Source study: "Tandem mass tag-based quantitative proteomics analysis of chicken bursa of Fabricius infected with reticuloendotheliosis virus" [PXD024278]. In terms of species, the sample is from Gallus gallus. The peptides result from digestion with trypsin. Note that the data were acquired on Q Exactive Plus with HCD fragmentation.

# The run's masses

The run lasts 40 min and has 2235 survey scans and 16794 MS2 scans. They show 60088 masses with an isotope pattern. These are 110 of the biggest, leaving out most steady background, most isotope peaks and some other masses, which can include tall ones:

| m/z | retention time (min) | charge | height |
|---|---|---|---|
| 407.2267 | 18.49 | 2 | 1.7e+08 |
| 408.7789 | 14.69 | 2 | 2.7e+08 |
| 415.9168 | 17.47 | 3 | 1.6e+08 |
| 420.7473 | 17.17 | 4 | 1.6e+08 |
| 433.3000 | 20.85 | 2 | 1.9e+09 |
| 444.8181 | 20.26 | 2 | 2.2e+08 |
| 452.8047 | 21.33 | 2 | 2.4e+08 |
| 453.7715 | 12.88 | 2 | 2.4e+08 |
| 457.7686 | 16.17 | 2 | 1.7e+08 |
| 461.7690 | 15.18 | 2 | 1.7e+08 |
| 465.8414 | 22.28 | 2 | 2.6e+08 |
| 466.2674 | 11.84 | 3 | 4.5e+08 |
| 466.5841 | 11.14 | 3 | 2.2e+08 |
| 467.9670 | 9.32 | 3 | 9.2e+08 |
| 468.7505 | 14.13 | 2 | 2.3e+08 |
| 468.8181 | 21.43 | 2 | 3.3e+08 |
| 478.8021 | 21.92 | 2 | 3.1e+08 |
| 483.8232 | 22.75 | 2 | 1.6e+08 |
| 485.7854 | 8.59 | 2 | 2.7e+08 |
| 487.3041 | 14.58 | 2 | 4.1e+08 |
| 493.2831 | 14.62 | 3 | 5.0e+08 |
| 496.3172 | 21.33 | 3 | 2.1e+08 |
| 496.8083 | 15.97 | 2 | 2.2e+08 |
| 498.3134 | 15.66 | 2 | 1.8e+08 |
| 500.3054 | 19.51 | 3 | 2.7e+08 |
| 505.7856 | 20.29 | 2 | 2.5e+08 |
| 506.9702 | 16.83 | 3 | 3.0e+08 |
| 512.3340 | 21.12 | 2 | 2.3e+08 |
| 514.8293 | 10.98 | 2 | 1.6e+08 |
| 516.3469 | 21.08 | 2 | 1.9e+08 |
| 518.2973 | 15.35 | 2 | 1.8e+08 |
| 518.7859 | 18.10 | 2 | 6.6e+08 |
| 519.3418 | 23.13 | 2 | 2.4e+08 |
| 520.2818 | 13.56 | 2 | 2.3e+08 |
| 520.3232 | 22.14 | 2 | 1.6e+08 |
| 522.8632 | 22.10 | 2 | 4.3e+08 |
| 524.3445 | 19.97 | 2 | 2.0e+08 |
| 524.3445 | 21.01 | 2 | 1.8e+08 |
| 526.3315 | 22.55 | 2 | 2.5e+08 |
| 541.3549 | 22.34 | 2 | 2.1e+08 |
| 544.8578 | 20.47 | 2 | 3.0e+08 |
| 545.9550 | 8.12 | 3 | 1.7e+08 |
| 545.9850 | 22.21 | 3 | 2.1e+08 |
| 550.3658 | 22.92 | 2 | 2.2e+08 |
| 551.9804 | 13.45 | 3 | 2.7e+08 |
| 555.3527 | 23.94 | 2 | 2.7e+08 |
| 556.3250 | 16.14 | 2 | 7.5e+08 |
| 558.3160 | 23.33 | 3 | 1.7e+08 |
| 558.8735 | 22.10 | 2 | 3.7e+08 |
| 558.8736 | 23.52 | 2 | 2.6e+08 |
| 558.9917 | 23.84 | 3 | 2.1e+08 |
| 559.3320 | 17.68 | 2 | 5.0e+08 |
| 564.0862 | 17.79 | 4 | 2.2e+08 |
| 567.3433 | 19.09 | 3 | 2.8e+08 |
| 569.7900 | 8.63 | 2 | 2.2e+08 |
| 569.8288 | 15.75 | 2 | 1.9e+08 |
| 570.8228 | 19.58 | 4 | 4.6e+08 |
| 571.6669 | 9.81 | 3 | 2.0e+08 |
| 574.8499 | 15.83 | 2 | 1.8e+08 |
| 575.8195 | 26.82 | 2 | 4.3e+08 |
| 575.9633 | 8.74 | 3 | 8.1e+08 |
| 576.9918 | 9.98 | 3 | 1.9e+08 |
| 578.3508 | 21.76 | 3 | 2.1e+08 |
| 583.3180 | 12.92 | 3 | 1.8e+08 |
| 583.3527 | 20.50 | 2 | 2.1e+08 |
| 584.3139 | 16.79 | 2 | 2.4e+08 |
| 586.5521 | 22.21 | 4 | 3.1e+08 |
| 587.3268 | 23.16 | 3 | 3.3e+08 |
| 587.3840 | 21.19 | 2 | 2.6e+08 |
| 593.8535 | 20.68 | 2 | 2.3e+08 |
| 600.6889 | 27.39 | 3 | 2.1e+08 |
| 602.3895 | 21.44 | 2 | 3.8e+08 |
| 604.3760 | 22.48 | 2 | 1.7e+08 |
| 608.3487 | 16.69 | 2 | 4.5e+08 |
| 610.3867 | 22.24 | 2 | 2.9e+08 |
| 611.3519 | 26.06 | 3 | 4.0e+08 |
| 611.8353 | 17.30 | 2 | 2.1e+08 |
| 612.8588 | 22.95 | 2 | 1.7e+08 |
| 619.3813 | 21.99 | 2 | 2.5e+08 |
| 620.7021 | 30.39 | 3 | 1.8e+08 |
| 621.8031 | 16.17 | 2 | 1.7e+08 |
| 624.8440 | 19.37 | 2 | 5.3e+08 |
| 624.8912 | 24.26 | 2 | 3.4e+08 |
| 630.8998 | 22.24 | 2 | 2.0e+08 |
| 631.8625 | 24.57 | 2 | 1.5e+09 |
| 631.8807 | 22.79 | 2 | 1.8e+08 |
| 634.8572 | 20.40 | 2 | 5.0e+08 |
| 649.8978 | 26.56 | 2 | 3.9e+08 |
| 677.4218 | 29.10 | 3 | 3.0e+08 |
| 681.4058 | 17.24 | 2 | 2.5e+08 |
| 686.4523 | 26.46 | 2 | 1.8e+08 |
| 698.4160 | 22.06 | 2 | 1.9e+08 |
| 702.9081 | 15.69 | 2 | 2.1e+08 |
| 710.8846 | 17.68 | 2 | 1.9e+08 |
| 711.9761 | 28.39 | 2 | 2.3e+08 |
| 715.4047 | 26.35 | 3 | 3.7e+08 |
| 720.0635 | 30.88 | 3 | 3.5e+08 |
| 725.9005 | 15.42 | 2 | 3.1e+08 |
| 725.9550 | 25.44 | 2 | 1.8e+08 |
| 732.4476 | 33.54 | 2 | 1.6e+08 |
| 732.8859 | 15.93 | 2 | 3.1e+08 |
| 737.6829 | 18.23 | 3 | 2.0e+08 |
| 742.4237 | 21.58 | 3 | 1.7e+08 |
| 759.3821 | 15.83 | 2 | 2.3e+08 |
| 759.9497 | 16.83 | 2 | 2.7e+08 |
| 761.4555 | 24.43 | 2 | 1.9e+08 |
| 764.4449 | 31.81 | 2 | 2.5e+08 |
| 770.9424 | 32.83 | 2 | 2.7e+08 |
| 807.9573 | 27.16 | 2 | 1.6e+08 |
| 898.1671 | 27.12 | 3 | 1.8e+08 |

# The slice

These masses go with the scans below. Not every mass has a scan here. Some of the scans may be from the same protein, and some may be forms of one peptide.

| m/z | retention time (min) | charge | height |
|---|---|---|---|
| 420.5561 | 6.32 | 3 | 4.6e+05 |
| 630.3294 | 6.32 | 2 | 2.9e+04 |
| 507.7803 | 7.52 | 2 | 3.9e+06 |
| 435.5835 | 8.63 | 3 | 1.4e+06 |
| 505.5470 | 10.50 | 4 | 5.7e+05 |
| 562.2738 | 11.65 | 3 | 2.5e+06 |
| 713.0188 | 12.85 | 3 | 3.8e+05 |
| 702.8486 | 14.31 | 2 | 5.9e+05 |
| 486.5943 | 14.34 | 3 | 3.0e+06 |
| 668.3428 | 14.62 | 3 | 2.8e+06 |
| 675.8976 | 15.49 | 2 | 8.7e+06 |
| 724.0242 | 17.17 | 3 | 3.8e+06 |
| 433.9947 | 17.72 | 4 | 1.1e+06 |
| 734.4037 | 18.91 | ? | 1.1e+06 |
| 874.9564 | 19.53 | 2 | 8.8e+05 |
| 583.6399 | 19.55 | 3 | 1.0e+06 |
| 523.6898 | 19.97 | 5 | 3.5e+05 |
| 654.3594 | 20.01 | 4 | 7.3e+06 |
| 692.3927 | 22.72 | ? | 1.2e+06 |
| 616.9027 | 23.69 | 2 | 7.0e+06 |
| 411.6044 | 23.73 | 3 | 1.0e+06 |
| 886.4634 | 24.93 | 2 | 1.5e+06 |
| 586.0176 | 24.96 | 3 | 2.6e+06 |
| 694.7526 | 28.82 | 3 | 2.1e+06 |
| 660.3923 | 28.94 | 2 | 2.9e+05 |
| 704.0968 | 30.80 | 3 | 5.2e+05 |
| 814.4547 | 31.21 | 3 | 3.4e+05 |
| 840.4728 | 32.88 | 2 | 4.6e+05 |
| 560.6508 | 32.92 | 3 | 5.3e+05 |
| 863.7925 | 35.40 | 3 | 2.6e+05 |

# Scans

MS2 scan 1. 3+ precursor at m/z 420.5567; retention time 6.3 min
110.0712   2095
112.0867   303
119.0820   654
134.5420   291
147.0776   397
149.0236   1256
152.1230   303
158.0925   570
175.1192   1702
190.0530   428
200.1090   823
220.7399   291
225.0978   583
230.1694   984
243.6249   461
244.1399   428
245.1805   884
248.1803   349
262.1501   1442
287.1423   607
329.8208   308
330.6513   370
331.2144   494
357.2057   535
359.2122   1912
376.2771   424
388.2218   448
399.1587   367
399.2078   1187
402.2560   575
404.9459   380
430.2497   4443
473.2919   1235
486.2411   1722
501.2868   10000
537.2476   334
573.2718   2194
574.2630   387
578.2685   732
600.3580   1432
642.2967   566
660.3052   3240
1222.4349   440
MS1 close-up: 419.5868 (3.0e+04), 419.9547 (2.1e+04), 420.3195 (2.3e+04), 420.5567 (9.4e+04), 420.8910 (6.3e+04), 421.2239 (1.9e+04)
Matches:
- [+229.1629]-EAAVSSSHSR | very strong
Annotation:
- 110.0712: imm. H
- 112.0867: imm. R-NH3
- 158.0925: y1-NH3
- 175.1192: y1
- 200.1090: y3++
- 225.0978: internal SH
- 230.1694: whole tag
- 243.6249: y4++
- 244.1399: y2-H2O
- 262.1501: y2
- 287.1423: y5++
- 330.6513: y6++
- 331.2144: a1
- 359.2122: b1
- 399.1587: internal SSSH
- 399.2078: y3
- 402.2560: a2
- 430.2497: b2
- 473.2919: a3
- 486.2411: y4
- 501.2868: b3
- 573.2718: y5
- 600.3580: b4
- 642.2967: y6-H2O
- 660.3052: y6

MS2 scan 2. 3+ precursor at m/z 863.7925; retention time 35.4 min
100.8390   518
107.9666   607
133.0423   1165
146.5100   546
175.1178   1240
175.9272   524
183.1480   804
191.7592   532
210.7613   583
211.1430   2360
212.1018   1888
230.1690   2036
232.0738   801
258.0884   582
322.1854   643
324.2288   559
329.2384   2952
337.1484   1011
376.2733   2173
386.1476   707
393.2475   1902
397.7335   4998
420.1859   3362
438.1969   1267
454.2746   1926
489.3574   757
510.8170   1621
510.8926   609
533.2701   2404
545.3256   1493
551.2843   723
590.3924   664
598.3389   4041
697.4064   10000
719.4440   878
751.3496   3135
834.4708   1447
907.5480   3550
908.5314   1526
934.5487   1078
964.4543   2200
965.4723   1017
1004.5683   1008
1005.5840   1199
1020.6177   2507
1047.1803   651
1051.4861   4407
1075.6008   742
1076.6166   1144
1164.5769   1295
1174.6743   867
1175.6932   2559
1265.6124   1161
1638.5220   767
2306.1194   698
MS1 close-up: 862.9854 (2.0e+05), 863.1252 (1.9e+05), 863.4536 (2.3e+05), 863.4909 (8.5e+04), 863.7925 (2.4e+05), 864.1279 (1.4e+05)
Matches:
- [+229.1629]-VPGDVPLLC[+57.0215]AATLSVNPC[+57.0215]TAFR isolated at M+2 | very strong
Annotation:
- 133.0423: imm. C(cam)
- 175.1178: y1
- 183.1480: internal PL-CO
- 211.1430: internal PL
- 212.1018: internal NP
- 230.1690: whole tag
- 232.0738: internal C[+57.0215]A
- 258.0884: internal PC[+57.0215]
- 322.1854: y2
- 324.2288: internal PLL
- 329.2384: b1
- 598.3389: b4
- 697.4064: b5
- 751.3496: y6
- 907.5480: b7
- 964.4543: y8
- 1020.6177: b8
- 1051.4861: y9
- 1164.5769: y10
- 1265.6124: y11

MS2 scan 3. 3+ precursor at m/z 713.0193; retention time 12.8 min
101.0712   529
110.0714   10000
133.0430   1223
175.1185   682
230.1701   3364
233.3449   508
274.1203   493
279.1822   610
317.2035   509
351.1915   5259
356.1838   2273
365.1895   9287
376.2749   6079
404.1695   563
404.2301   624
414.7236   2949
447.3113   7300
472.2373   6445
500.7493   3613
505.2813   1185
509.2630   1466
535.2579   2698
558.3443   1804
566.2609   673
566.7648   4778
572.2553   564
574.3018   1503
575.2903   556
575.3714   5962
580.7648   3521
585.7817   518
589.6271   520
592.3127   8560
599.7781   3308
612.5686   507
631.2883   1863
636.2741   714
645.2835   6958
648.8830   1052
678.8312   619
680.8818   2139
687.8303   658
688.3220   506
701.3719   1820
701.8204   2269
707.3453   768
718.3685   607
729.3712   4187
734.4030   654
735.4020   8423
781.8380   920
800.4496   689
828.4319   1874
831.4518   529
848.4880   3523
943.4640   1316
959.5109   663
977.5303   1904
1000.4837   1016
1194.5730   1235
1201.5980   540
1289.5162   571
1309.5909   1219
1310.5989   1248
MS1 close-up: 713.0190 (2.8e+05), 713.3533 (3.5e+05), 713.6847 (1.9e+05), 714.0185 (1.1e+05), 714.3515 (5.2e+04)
Matches:
- [+229.1629]-SSTSHVDGC[+57.0215]ELC[+57.0215]QAK[+229.1629] | very strong
Annotation:
- 101.0712: imm. Q
- 110.0714: imm. H
- 133.0430: imm. C(cam)
- 230.1701: whole tag
- 274.1203: internal LC[+57.0215]
- 317.2035: b1
- 356.1838: b5-H2O++
- 365.1895: b5++
- 376.2749: y1
- 404.2301: b2
- 414.7236: b6++
- 447.3113: y2
- 472.2373: b7++
- 500.7493: b8++
- 505.2813: b3
- 558.3443: y3-NH3
- 574.3018: b4-H2O
- 575.3714: y3
- 580.7648: b9++
- 592.3127: b4
- 636.2741: b10-H2O++
- 645.2835: b10++
- 701.3719: a5
- 701.8204: b11++
- 707.3453: prec-NH3+++
- 718.3685: y4-NH3
- 729.3712: b5
- 735.4020: y4
- 781.8380: b12++
- 800.4496: a6
- 828.4319: b6
- 831.4518: y5-NH3
- 848.4880: y5
- 943.4640: b7
- 959.5109: y6-H2O
- 977.5303: y6
- 1000.4837: b8
- 1194.5730: y8
- 1309.5909: y9
- 1310.5989: y9 isotope

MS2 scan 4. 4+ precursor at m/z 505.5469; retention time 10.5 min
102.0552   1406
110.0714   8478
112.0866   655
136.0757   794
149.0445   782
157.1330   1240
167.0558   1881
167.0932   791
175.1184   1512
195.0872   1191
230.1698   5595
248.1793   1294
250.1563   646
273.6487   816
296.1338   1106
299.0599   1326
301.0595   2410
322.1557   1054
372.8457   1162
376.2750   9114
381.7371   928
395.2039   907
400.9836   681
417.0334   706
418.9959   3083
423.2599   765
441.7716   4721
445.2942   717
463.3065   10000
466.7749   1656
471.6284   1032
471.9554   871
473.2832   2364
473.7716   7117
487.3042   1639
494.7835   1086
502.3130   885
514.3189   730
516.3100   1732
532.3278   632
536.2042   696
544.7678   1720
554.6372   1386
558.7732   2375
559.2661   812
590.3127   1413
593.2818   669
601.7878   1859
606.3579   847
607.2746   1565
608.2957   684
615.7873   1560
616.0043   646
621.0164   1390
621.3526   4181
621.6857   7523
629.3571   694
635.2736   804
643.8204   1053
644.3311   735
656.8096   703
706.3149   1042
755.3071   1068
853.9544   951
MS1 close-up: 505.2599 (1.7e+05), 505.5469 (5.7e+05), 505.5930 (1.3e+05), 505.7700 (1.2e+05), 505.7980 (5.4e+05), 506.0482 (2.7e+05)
Matches:
- [+229.1629]-K[+229.1629]EESVPERTEK[+229.1629] | moderate
Annotation:
- 102.0552: imm. E
- 112.0866: imm. R-NH3
- 230.1698: whole tag
- 376.2750: y1
- 381.7371: y4++
- 423.2599: b3++
- 466.7749: b4++
- 487.3042: y2-H2O
- 494.7835: y6++
- 516.3100: b5++
- 629.3571: b7++

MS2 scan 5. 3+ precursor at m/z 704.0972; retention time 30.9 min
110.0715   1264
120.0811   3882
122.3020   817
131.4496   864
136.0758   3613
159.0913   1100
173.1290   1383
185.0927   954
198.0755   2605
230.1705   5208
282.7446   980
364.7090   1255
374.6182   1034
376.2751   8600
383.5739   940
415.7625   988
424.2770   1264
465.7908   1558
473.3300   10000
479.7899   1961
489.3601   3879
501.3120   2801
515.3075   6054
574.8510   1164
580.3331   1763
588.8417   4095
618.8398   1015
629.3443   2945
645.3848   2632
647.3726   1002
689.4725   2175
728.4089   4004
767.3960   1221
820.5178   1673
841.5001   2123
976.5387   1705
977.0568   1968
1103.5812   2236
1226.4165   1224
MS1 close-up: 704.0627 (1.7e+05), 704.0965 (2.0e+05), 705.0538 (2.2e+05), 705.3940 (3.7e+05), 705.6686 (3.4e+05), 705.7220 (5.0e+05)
Matches:
- [+229.1629]-K[+229.1629]ENQAFLMSLLK[+229.1629] isolated at M+1 | very strong
Annotation:
- 120.0811: imm. F
- 230.1705: whole tag
- 376.2751: y1
- 415.7625: b3++
- 479.7899: b4++
- 489.3601: y2
- 515.3075: b5++
- 580.3331: b6-NH3++
- 588.8417: b6++
- 645.3848: b7++
- 689.4725: y4
- 820.5178: y5

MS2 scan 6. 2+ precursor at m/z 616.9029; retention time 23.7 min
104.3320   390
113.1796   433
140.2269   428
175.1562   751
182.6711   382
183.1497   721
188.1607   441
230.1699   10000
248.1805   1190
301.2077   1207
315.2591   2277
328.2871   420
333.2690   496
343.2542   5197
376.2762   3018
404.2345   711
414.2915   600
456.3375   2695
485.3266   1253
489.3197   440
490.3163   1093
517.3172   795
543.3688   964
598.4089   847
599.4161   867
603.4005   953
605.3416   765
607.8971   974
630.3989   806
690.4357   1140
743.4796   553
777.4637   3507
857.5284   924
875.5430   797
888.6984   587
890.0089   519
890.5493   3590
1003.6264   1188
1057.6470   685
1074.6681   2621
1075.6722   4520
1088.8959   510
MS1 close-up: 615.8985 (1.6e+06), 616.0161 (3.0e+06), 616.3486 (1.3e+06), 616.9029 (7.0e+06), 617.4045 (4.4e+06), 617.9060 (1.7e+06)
Matches:
- [+229.1629]-LISSLNK[+229.1629] | very strong
Annotation:
- 230.1699: whole tag
- 315.2591: a1
- 343.2542: b1
- 376.2762: y1
- 456.3375: b2
- 490.3163: y2
- 543.3688: b3
- 603.4005: y3
- 607.8971: prec-H2O++
- 630.3989: b4
- 690.4357: y4
- 743.4796: b5
- 777.4637: y5
- 857.5284: b6
- 890.5493: y6

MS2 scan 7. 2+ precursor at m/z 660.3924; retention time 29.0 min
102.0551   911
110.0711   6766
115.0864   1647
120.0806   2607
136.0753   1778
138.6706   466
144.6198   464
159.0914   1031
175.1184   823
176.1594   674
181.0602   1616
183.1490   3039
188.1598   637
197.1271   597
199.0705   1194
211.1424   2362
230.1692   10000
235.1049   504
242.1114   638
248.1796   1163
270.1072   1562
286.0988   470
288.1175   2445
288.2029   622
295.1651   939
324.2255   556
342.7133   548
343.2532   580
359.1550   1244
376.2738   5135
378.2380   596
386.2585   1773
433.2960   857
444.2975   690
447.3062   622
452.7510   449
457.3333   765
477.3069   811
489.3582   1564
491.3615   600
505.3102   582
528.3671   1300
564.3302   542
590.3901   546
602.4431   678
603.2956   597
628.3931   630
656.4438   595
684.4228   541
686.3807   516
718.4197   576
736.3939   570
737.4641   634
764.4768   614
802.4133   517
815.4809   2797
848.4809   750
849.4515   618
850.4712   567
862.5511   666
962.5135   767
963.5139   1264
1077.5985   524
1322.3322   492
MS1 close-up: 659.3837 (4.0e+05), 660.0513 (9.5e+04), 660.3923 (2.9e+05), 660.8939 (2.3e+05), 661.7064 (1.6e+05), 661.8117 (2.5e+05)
Matches: not identified

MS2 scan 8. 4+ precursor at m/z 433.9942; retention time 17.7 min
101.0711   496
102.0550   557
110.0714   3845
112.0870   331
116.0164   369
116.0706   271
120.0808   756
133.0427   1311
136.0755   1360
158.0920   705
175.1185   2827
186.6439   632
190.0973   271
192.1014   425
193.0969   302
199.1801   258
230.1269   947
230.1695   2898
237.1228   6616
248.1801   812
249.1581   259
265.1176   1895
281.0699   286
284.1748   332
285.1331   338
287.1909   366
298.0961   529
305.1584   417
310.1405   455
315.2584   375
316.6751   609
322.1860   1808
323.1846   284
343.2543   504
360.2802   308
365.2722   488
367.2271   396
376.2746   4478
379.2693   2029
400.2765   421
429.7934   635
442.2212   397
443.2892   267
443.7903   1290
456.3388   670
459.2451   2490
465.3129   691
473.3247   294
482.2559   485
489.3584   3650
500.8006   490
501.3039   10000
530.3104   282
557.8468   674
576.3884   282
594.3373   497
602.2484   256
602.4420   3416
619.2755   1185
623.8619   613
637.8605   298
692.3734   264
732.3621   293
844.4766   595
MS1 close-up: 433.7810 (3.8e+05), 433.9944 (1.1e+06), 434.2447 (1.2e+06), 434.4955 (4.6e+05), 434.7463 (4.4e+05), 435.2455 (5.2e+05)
Matches:
- [+229.1629]-GIK[+229.1629]EDLC[+57.0215]HFR | very strong
Annotation:
- 102.0550: imm. E
- 110.0714: imm. H
- 112.0870: imm. R-NH3
- 120.0808: imm. F
- 133.0427: imm. C(cam)
- 158.0920: y1-NH3
- 175.1185: y1
- 230.1269: y3++
- 230.1695: whole tag
- 285.1331: internal HF
- 287.1909: b1
- 298.0961: internal C[+57.0215]H
- 305.1584: y2-NH3
- 310.1405: y4++
- 322.1860: y2
- 379.2693: b3++
- 400.2765: b2
- 442.2212: y3-NH3
- 443.7903: b4++
- 459.2451: y3
- 501.3039: b5++
- 557.8468: b6++
- 602.2484: y4-NH3
- 619.2755: y4
- 637.8605: b7++
- 732.3621: y5

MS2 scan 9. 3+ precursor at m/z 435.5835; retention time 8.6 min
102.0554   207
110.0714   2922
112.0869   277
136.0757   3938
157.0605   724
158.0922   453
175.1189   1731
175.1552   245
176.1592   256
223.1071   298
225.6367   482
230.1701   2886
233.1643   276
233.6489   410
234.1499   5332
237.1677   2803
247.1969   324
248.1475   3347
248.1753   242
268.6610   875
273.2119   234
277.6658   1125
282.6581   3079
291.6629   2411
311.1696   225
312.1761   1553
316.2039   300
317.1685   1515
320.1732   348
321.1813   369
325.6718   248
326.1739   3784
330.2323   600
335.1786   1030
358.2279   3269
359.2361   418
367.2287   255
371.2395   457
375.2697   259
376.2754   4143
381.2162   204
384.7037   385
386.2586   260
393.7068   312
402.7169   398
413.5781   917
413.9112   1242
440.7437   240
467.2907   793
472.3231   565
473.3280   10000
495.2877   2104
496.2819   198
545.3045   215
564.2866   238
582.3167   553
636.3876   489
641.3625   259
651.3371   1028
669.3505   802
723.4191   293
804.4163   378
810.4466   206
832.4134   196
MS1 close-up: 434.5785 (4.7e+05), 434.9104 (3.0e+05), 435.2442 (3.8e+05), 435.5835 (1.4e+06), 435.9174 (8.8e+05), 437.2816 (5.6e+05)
Matches:
- [+229.1629]-QHSSYPK[+229.1629] | very strong
Annotation:
- 110.0714: imm. H
- 136.0757: imm. Y
- 230.1701: whole tag
- 237.1677: y2++
- 248.1475: b2++
- 282.6581: b3-H2O++
- 291.6629: b3++
- 326.1739: b4-H2O++
- 330.2323: a1
- 335.1786: b4++
- 358.2279: b1
- 376.2754: y1
- 467.2907: a2
- 473.3280: y2
- 495.2877: b2
- 582.3167: b3
- 636.3876: y3
- 651.3371: b4-H2O
- 669.3505: b4
- 723.4191: y4
- 804.4163: a5
- 810.4466: y5
- 832.4134: b5

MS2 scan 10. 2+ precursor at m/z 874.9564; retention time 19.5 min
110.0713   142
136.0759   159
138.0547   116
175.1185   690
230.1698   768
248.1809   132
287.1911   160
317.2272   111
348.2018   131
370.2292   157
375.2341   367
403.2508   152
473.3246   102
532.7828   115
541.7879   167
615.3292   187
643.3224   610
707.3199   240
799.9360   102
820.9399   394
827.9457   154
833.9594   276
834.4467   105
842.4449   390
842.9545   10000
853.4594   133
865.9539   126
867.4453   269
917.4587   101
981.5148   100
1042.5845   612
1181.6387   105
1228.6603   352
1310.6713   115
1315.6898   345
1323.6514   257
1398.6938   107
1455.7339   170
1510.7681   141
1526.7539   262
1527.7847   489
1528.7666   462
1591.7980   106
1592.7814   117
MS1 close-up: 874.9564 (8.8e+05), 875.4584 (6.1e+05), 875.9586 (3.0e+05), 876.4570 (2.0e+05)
Matches:
- [+229.1629]-GM[+15.9949]SGEPIQTVESIR | strong
Annotation:
- 175.1185: y1
- 230.1698: whole tag
- 287.1911: b1
- 370.2292: b2-CH4SO
- 375.2341: y3
- 643.3224: b5-CH4SO
- 707.3199: b5
- 842.9545: prec-CH4SO++
- 853.4594: b7-CH4SO
- 865.9539: prec-H2O++
- 917.4587: b7
- 981.5148: b8-CH4SO
- 1042.5845: y9
- 1181.6387: b10-CH4SO
- 1228.6603: y11
- 1310.6713: b11-CH4SO
- 1315.6898: y12

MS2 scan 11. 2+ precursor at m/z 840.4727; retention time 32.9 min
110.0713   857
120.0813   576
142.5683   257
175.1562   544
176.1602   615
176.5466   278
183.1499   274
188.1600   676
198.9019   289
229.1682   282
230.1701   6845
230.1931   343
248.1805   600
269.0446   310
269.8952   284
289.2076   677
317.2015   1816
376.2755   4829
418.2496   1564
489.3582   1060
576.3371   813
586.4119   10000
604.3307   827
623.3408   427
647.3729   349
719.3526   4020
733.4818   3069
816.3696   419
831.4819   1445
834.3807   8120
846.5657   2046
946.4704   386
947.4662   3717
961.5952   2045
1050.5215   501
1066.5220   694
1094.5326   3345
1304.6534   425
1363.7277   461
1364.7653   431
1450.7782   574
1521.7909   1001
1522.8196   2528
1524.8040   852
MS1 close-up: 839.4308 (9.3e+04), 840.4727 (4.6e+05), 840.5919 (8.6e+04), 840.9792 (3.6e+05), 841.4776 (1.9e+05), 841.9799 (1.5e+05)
Matches:
- [+229.1629]-STWDDIFPLK[+229.1629] | very strong
Annotation:
- 120.0813: imm. F
- 230.1701: whole tag
- 289.2076: a1
- 317.2015: b1
- 376.2755: y1
- 418.2496: b2
- 489.3582: y2
- 576.3371: a3
- 586.4119: y3
- 604.3307: b3
- 623.3408: y8-NH3++
- 719.3526: b4
- 733.4818: y4
- 816.3696: b5-H2O
- 834.3807: b5
- 846.5657: y5
- 947.4662: b6
- 961.5952: y6
- 1094.5326: b7
- 1363.7277: y9

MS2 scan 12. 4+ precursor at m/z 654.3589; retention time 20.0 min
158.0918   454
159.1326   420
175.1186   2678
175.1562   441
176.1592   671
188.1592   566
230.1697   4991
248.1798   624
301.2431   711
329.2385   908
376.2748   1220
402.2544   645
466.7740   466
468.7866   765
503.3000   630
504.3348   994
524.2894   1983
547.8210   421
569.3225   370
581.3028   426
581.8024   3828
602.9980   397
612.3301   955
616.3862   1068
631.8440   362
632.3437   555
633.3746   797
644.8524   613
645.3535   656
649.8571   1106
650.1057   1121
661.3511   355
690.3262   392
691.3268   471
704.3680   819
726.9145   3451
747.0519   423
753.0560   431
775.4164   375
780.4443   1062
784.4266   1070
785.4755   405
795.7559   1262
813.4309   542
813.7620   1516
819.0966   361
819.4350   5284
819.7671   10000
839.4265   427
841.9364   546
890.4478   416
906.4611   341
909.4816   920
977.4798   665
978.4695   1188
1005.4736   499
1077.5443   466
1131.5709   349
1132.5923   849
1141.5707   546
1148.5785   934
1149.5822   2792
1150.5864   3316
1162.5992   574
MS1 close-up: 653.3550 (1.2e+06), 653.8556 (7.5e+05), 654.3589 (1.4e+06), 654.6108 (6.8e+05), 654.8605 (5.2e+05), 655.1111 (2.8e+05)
Matches:
- [+229.1629]-SK[+229.1629]EEDDWK[+229.1629]EFEQK[+229.1629] | very strong
Annotation:
- 230.1697: whole tag
- 376.2748: y1
- 402.2544: b3++
- 466.7740: b4++
- 504.3348: y2
- 524.2894: b5++
- 581.8024: b6++
- 612.3301: b9+++
- 633.3746: y3
- 649.8571: prec-H2O++++
- 650.1057: prec-NH3++++
- 661.3511: b10+++
- 704.3680: b11+++
- 726.9145: y7++
- 747.0519: b12+++
- 775.4164: y8-H2O++
- 780.4443: y4
- 784.4266: y8++
- 841.9364: y9++
- 906.4611: y10++
- 909.4816: y5
- 1162.5992: b6

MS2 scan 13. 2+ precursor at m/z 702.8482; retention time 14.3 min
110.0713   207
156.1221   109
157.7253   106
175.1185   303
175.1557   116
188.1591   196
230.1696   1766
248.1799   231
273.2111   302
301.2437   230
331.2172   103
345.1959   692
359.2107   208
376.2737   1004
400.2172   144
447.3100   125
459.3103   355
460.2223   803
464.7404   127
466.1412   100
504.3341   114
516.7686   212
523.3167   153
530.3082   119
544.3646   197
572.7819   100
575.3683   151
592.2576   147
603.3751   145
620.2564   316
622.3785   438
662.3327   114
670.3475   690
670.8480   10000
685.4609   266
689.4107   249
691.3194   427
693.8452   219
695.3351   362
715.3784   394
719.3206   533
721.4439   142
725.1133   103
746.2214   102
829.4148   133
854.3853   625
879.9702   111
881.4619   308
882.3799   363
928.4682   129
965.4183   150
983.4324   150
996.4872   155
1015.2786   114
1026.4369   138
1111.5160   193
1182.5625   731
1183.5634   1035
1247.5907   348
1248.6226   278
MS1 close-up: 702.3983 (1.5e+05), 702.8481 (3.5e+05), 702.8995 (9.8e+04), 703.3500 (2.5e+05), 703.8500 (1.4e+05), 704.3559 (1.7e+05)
Matches:
- [+229.1629]-DDC[+57.0215]VYM[+15.9949]K[+229.1629] | very strong
Annotation:
- 230.1696: whole tag
- 345.1959: b1
- 376.2737: y1
- 459.3103: y2-CH4SO
- 460.2223: b2
- 592.2576: a3
- 620.2564: b3
- 622.3785: y3-CH4SO
- 670.8480: prec-CH4SO++
- 693.8452: prec-H2O++
- 719.3206: b4
- 721.4439: y4-CH4SO
- 854.3853: a5
- 882.3799: b5
- 965.4183: b6-CH4SO

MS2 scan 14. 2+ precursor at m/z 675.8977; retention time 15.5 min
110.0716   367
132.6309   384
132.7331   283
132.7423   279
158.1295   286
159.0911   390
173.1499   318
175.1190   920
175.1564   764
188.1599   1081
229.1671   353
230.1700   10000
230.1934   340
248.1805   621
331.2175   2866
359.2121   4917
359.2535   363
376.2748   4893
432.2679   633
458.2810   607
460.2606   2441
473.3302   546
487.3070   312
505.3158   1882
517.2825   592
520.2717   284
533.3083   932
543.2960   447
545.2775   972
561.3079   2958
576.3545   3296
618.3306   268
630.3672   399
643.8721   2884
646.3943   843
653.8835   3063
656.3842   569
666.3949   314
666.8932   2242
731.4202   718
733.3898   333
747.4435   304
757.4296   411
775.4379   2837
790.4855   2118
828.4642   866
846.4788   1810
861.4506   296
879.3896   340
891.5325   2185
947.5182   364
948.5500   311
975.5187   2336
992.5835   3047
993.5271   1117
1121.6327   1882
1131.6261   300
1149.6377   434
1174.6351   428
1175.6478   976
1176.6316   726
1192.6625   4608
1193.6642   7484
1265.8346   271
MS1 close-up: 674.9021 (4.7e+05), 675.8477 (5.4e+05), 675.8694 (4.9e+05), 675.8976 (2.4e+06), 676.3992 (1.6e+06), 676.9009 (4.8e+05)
Matches:
- [+229.1629]-ETTLTAEK[+229.1629] | very strong
Annotation:
- 230.1700: whole tag
- 331.2175: a1
- 359.2121: b1
- 376.2748: y1
- 432.2679: a2
- 460.2606: b2
- 487.3070: y2-H2O
- 505.3158: y2
- 533.3083: a3
- 543.2960: b3-H2O
- 561.3079: b3
- 576.3545: y3
- 656.3842: b4-H2O
- 666.8932: prec-H2O++
- 747.4435: a5
- 757.4296: b5-H2O
- 775.4379: b5
- 790.4855: y5
- 828.4642: b6-H2O
- 846.4788: b6
- 891.5325: y6
- 947.5182: a7
- 975.5187: b7
- 992.5835: y7

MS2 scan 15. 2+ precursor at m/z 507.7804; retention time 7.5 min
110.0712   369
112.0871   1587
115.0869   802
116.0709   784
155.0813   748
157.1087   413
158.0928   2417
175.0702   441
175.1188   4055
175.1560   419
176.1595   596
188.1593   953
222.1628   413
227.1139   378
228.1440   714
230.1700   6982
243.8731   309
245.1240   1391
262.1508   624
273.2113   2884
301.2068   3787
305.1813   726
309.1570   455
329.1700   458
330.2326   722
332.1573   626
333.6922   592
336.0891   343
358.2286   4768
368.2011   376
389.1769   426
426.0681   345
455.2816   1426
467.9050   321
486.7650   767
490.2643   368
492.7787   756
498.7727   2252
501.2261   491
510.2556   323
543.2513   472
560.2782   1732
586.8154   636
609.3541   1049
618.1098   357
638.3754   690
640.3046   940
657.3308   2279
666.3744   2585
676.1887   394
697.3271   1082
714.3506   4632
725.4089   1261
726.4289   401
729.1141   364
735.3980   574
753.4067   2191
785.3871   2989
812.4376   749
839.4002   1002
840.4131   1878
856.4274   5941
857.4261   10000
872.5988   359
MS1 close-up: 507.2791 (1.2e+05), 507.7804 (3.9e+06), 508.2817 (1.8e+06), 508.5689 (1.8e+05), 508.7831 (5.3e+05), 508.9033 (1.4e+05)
Matches:
- [+229.1629]-AGPPGGSSR | very strong
Annotation:
- 112.0871: imm. R-NH3
- 155.0813: internal GP
- 157.1087: y1-H2O
- 158.0928: y1-NH3
- 175.0702: internal SS
- 175.1188: y1
- 230.1700: whole tag
- 245.1240: y2-NH3
- 262.1508: y2
- 273.2113: a1
- 301.2068: b1
- 309.1570: internal GPPG
- 329.1700: y7++
- 330.2326: a2
- 332.1573: y3-NH3
- 358.2286: b2
- 389.1769: y4-NH3
- 455.2816: b3
- 498.7727: prec-H2O++
- 543.2513: y6-NH3
- 560.2782: y6
- 609.3541: b5
- 640.3046: y7-NH3
- 657.3308: y7
- 666.3744: b6
- 697.3271: y8-NH3
- 714.3506: y8
- 725.4089: a7
- 735.3980: b7-H2O
- 753.4067: b7

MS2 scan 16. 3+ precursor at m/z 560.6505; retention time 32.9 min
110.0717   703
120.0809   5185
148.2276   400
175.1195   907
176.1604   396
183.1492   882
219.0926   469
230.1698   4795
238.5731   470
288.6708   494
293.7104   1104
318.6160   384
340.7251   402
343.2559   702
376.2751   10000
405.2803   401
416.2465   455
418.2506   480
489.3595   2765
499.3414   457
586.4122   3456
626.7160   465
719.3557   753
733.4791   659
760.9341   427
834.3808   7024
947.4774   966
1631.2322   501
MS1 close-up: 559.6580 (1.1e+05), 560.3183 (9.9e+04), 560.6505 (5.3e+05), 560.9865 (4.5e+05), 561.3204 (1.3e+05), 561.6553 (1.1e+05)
Same neutral mass as scan 11, at another charge and at about the same time. Shared peaks include that scan's b2, b4, b5, b6, y1, y2, y3 and y4.
Matches:
- [+229.1629]-STWDDIFPLK[+229.1629] | very strong
Annotation:
- 120.0809: imm. F
- 230.1698: whole tag
- 293.7104: y3++
- 376.2751: y1
- 418.2506: b2
- 489.3595: y2
- 586.4122: y3
- 719.3557: b4
- 733.4791: y4
- 834.3808: b5
- 947.4774: b6

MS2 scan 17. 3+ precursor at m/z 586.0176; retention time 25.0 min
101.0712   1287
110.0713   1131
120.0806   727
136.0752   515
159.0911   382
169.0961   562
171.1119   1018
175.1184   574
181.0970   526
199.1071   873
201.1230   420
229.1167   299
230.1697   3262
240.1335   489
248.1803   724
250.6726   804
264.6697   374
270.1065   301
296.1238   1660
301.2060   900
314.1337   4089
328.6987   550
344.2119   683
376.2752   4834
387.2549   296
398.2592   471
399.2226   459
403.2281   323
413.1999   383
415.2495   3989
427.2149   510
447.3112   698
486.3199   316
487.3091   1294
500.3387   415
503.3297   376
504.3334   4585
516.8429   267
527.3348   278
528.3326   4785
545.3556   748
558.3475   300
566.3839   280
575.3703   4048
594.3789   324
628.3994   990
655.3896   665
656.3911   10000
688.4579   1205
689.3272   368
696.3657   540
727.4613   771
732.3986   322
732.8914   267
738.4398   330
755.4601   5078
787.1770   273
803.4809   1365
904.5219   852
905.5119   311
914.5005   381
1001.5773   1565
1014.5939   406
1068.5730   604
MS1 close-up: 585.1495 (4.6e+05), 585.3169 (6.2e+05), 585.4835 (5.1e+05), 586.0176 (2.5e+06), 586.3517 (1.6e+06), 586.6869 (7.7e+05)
Matches:
- [+229.1629]-NAIQVPTDLAQK[+229.1629] | very strong
Annotation:
- 101.0712: imm. Q
- 171.1119: internal PT-CO
- 181.0970: internal PT-H2O
- 199.1071: internal PT
- 201.1230: internal DL-CO
- 229.1167: internal DL
- 230.1697: whole tag
- 296.1238: internal PTD-H2O
- 314.1337: internal PTD
- 344.2119: b1
- 376.2752: y1
- 387.2549: a2
- 413.1999: internal VPTD
- 415.2495: b2
- 427.2149: internal PTDL
- 486.3199: y2-H2O
- 487.3091: y2-NH3
- 500.3387: a3
- 504.3334: y2
- 528.3326: b3
- 558.3475: y3-NH3
- 575.3703: y3
- 628.3994: a4
- 656.3911: b4
- 688.4579: y4
- 727.4613: a5
- 738.4398: b5-NH3
- 755.4601: b5
- 803.4809: y5
- 904.5219: y6
- 1001.5773: y7

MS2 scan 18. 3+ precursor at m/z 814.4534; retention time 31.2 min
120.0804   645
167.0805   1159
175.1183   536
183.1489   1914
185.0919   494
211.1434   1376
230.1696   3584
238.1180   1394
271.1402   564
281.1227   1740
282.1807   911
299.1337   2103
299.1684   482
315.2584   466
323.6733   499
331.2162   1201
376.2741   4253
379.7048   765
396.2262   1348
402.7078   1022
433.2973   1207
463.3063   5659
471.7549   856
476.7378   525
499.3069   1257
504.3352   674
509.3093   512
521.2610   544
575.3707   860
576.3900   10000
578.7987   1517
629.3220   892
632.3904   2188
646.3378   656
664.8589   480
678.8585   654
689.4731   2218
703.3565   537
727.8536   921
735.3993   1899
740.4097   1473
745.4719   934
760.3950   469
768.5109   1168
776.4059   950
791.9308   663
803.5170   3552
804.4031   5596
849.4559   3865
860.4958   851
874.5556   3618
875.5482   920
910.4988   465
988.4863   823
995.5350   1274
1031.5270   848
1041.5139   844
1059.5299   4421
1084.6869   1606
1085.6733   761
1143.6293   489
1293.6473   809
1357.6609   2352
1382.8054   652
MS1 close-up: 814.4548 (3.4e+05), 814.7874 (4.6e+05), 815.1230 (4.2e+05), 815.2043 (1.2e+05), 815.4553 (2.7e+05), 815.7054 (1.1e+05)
Matches:
- [+229.1629]-TPAM[+15.9949]GTPSAPSNPLANILSK[+229.1629] | very strong
Annotation:
- 167.0805: internal PS-H2O
- 183.1489: internal PL-CO
- 185.0919: internal PS
- 211.1434: internal PL
- 230.1696: whole tag
- 281.1227: internal PSN-H2O
- 282.1807: internal PLA
- 299.1337: internal PSN
- 299.1684: internal LAN
- 331.2162: b1
- 376.2741: y1
- 463.3063: y2
- 499.3069: b3
- 509.3093: internal PLANI
- 576.3900: y3
- 646.3378: b4
- 689.4731: y4
- 703.3565: b5
- 740.4097: b6-CH4SO
- 803.5170: y5
- 804.4031: b6
- 874.5556: y6
- 988.4863: b8
- 995.5350: b9-CH4SO
- 1041.5139: b9-H2O
- 1059.5299: b9
- 1084.6869: y8
- 1357.6609: b12
- 1382.8054: y11

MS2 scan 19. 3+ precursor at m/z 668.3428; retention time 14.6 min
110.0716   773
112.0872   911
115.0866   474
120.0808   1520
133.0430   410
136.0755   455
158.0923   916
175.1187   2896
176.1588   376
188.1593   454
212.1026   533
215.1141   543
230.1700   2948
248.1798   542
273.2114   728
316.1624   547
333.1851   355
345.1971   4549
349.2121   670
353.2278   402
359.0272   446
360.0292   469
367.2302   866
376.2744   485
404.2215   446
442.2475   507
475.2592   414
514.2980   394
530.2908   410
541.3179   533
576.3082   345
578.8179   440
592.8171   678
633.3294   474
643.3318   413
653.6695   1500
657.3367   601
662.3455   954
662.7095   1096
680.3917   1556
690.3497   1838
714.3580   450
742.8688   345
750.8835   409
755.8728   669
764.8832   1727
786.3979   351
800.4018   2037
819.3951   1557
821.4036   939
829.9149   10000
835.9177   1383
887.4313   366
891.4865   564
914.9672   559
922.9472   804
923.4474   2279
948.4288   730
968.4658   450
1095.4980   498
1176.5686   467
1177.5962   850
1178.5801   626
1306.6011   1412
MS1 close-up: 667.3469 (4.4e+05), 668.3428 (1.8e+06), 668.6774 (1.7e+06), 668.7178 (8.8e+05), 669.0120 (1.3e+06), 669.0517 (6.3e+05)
Matches:
- [+229.1629]-DPVRPNFEEGGTAATGR | very strong
Annotation:
- 112.0872: imm. R-NH3
- 120.0808: imm. F
- 158.0923: y1-NH3
- 175.1187: y1
- 212.1026: internal PN
- 215.1141: y2-NH3
- 230.1700: whole tag
- 316.1624: y3-NH3
- 333.1851: y3
- 345.1971: b1
- 349.2121: b4++
- 353.2278: internal PVR
- 404.2215: y4
- 442.2475: b2
- 475.2592: y5
- 541.3179: b3
- 576.3082: y6
- 592.8171: b8++
- 633.3294: y7
- 657.3367: b9++
- 662.3455: prec-H2O+++
- 680.3917: b4-NH3
- 690.3497: y8
- 714.3580: b11++
- 755.8728: b12-H2O++
- 764.8832: b12++
- 800.4018: b13++
- 819.3951: y9
- 821.4036: y16-NH3++
- 829.9149: y16++
- 835.9177: b14++
- 891.4865: b6-NH3
- 948.4288: y10
- 1095.4980: y11
- 1306.6011: y13

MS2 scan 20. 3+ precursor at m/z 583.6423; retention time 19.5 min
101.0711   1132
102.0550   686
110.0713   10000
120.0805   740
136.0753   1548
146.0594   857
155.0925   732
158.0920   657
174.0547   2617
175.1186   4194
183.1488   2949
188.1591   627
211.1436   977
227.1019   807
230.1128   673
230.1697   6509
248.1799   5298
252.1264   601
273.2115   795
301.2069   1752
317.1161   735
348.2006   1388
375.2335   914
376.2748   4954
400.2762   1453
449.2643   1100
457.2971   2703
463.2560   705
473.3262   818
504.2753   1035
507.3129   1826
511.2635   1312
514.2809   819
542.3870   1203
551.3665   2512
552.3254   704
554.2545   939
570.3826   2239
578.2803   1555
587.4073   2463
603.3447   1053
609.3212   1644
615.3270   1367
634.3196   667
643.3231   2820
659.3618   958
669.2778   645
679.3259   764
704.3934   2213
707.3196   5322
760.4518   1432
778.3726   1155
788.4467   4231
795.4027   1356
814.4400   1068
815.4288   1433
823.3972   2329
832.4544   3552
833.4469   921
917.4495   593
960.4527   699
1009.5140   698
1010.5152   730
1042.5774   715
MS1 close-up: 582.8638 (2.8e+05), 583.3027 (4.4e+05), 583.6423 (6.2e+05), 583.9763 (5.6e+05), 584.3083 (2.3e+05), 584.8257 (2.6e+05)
Same neutral mass as scan 10, in a different charge state and at about the same time. The peaks in common include scan 10's b5, b7, y1, y3 and y9.
Matches:
- [+229.1629]-GM[+15.9949]SGEPIQTVESIR | very strong
Annotation:
- 101.0711: imm. Q
- 102.0550: imm. E
- 158.0920: y1-NH3
- 175.1186: y1
- 230.1697: whole tag
- 375.2335: y3
- 504.2753: y4
- 514.2809: b4-CH4SO
- 578.2803: b4
- 603.3447: y5
- 643.3231: b5-CH4SO
- 679.3259: a5
- 704.3934: y6
- 707.3196: b5
- 814.4400: y7-H2O
- 815.4288: y7-NH3
- 832.4544: y7
- 917.4495: b7
- 1042.5774: y9

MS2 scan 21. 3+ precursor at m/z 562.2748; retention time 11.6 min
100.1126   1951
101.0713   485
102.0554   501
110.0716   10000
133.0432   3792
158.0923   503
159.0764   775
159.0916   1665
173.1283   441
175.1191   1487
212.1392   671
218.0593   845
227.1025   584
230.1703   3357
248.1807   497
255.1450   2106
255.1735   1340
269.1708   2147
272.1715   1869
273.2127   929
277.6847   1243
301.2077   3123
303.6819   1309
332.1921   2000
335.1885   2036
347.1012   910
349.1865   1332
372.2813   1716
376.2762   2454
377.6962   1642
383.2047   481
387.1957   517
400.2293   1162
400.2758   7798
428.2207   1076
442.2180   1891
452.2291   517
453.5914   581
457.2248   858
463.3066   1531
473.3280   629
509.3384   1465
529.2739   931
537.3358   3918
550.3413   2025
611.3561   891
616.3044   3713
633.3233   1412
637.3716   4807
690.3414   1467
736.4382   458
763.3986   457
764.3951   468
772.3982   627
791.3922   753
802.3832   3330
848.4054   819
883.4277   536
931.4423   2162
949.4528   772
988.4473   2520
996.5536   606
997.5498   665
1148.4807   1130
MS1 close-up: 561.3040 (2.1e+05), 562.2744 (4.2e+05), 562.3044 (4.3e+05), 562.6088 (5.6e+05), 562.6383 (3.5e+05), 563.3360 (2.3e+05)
Matches:
- [+229.1629]-AVHC[+57.0215]GEWSEQPR | very strong
Annotation:
- 101.0713: imm. Q
- 102.0554: imm. E
- 110.0716: imm. H
- 133.0432: imm. C(cam)
- 158.0923: y1-NH3
- 159.0916: imm. W
- 175.1191: y1
- 218.0593: internal C[+57.0215]G
- 230.1703: whole tag
- 255.1450: y2-NH3
- 269.1708: b3++
- 272.1715: y2
- 273.2127: a1
- 301.2077: b1
- 347.1012: internal C[+57.0215]GE
- 349.1865: b4++
- 372.2813: a2
- 377.6962: b5++
- 383.2047: y3-NH3
- 400.2293: y3
- 400.2758: b2
- 442.2180: b6++
- 509.3384: a3
- 529.2739: y4
- 537.3358: b3
- 616.3044: y5
- 802.3832: y6
- 883.4277: b6
- 988.4473: y8
- 1148.4807: y9

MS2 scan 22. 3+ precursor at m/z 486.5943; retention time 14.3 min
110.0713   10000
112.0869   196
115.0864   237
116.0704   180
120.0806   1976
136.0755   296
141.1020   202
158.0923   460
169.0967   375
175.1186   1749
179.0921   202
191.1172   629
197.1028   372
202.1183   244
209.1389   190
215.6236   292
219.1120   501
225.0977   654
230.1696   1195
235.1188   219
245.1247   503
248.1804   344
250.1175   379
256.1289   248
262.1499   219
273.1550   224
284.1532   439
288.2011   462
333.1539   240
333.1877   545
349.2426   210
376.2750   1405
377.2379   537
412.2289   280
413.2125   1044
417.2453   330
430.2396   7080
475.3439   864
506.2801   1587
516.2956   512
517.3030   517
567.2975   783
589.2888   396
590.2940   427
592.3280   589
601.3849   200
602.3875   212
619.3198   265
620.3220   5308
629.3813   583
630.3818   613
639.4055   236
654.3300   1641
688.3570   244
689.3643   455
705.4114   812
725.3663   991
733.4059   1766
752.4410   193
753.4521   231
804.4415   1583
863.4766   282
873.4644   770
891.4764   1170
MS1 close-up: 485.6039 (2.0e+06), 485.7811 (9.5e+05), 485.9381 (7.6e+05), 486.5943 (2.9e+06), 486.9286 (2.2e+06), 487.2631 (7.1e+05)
Matches:
- [+229.1629]-FENIASHPASR | very strong
Annotation:
- 110.0713: imm. H
- 112.0869: imm. R-NH3
- 120.0806: imm. F
- 141.1020: internal PA-CO
- 158.0923: y1-NH3
- 169.0967: internal PA
- 175.1186: y1
- 197.1028: internal SH-CO
- 215.6236: y4++
- 225.0977: internal SH
- 230.1696: whole tag
- 235.1188: internal HP
- 245.1247: y2-NH3
- 256.1289: internal PAS
- 262.1499: y2
- 284.1532: y5++
- 333.1877: y3
- 349.2426: a1
- 377.2379: b1
- 412.2289: y4-H2O
- 413.2125: y4-NH3
- 430.2396: y4
- 506.2801: b2
- 567.2975: y5
- 592.3280: a3
- 620.3220: b3
- 654.3300: y6
- 705.4114: a4
- 725.3663: y7
- 733.4059: b4
- 804.4415: b5
- 863.4766: a6
- 873.4644: b6-H2O
- 891.4764: b6

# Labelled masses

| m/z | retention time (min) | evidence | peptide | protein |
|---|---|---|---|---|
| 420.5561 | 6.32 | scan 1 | [+229.1629]-EAAVSSSHSR | MMR1L4 |
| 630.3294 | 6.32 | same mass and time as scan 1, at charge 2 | [+229.1629]-EAAVSSSHSR | MMR1L4 |
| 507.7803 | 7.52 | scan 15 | [+229.1629]-AGPPGGSSR | CPSF6 |
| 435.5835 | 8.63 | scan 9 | [+229.1629]-QHSSYPK[+229.1629] | RSBN1L |
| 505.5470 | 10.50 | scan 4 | [+229.1629]-K[+229.1629]EESVPERTEK[+229.1629] (uncertain) | GIGYF2, if the peptide is right |
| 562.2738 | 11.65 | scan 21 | [+229.1629]-AVHC[+57.0215]GEWSEQPR | RSBN1L |
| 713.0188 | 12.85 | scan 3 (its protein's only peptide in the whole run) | [+229.1629]-SSTSHVDGC[+57.0215]ELC[+57.0215]QAK[+229.1629] | RUBCNL (rests on one peptide) |
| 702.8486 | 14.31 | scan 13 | [+229.1629]-DDC[+57.0215]VYM[+15.9949]K[+229.1629] | MMR1L4 |
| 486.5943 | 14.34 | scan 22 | [+229.1629]-FENIASHPASR | PCF11 |
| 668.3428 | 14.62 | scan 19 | [+229.1629]-DPVRPNFEEGGTAATGR | GIGYF2 |
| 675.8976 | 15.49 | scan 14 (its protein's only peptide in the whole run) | [+229.1629]-ETTLTAEK[+229.1629] | TXNRD2 (rests on one peptide) |
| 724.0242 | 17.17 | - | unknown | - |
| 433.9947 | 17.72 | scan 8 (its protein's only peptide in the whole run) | [+229.1629]-GIK[+229.1629]EDLC[+57.0215]HFR | RB1CC1 (rests on one peptide) |
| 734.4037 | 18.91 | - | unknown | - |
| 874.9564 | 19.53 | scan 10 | [+229.1629]-GM[+15.9949]SGEPIQTVESIR | RPRD2 |
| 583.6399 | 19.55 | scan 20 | [+229.1629]-GM[+15.9949]SGEPIQTVESIR | RPRD2 |
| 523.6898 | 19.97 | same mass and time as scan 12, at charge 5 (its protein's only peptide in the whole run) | [+229.1629]-SK[+229.1629]EEDDWK[+229.1629]EFEQK[+229.1629] | CDV3 (rests on one peptide) |
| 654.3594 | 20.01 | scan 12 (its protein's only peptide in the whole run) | [+229.1629]-SK[+229.1629]EEDDWK[+229.1629]EFEQK[+229.1629] | CDV3 (rests on one peptide) |
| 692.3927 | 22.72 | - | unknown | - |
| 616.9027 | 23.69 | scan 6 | [+229.1629]-LISSLNK[+229.1629] | MMR1L4 |
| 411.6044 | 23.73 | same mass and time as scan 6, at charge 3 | [+229.1629]-LISSLNK[+229.1629] | MMR1L4 |
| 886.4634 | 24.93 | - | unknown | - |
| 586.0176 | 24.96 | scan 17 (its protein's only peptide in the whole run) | [+229.1629]-NAIQVPTDLAQK[+229.1629] | RAB33B (rests on one peptide) |
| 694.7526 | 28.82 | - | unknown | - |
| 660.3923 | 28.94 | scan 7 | unknown | - |
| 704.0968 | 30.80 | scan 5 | [+229.1629]-K[+229.1629]ENQAFLMSLLK[+229.1629] isolated at M+1 | MMR1L4 |
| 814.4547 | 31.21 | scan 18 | [+229.1629]-TPAM[+15.9949]GTPSAPSNPLANILSK[+229.1629] | RPRD2 |
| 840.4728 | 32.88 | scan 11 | [+229.1629]-STWDDIFPLK[+229.1629] | PCF11 |
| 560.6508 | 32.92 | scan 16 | [+229.1629]-STWDDIFPLK[+229.1629] | PCF11 |
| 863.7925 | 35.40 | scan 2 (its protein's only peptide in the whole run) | [+229.1629]-VPGDVPLLC[+57.0215]AATLSVNPC[+57.0215]TAFR isolated at M+2 | MECR (rests on one peptide) |

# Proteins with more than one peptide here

- Scans 1, 5, 6 and 13: 4 peptides of Macrophage mannose receptor 1 (MMR1L4, A0A8V0XKK8). These scans cover residues 698-704, 987-998, 1041-1047 and 1372-1381 of its 1448 residues.
- Scans 9 and 21: 2 peptides of Round spermatid basic protein 1 like (RSBN1L, A0A8V0Y5U2). These scans cover residues 589-600 and 826-832 of its 843 residues.
- Scans 10, 18 and 20: 2 peptides of Regulation of nuclear pre-mRNA domain-containing protein 2 (RPRD2, A0A8V1ADY4). These scans cover residues 499-518 and 1107-1120 of its 1450 residues.
- Scans 11, 16 and 22: 2 peptides of Pre-mRNA cleavage complex 2 protein Pcf11 (PCF11, A0A8V0Y3A9). These scans cover residues 119-128 and 1265-1275 of its 1690 residues.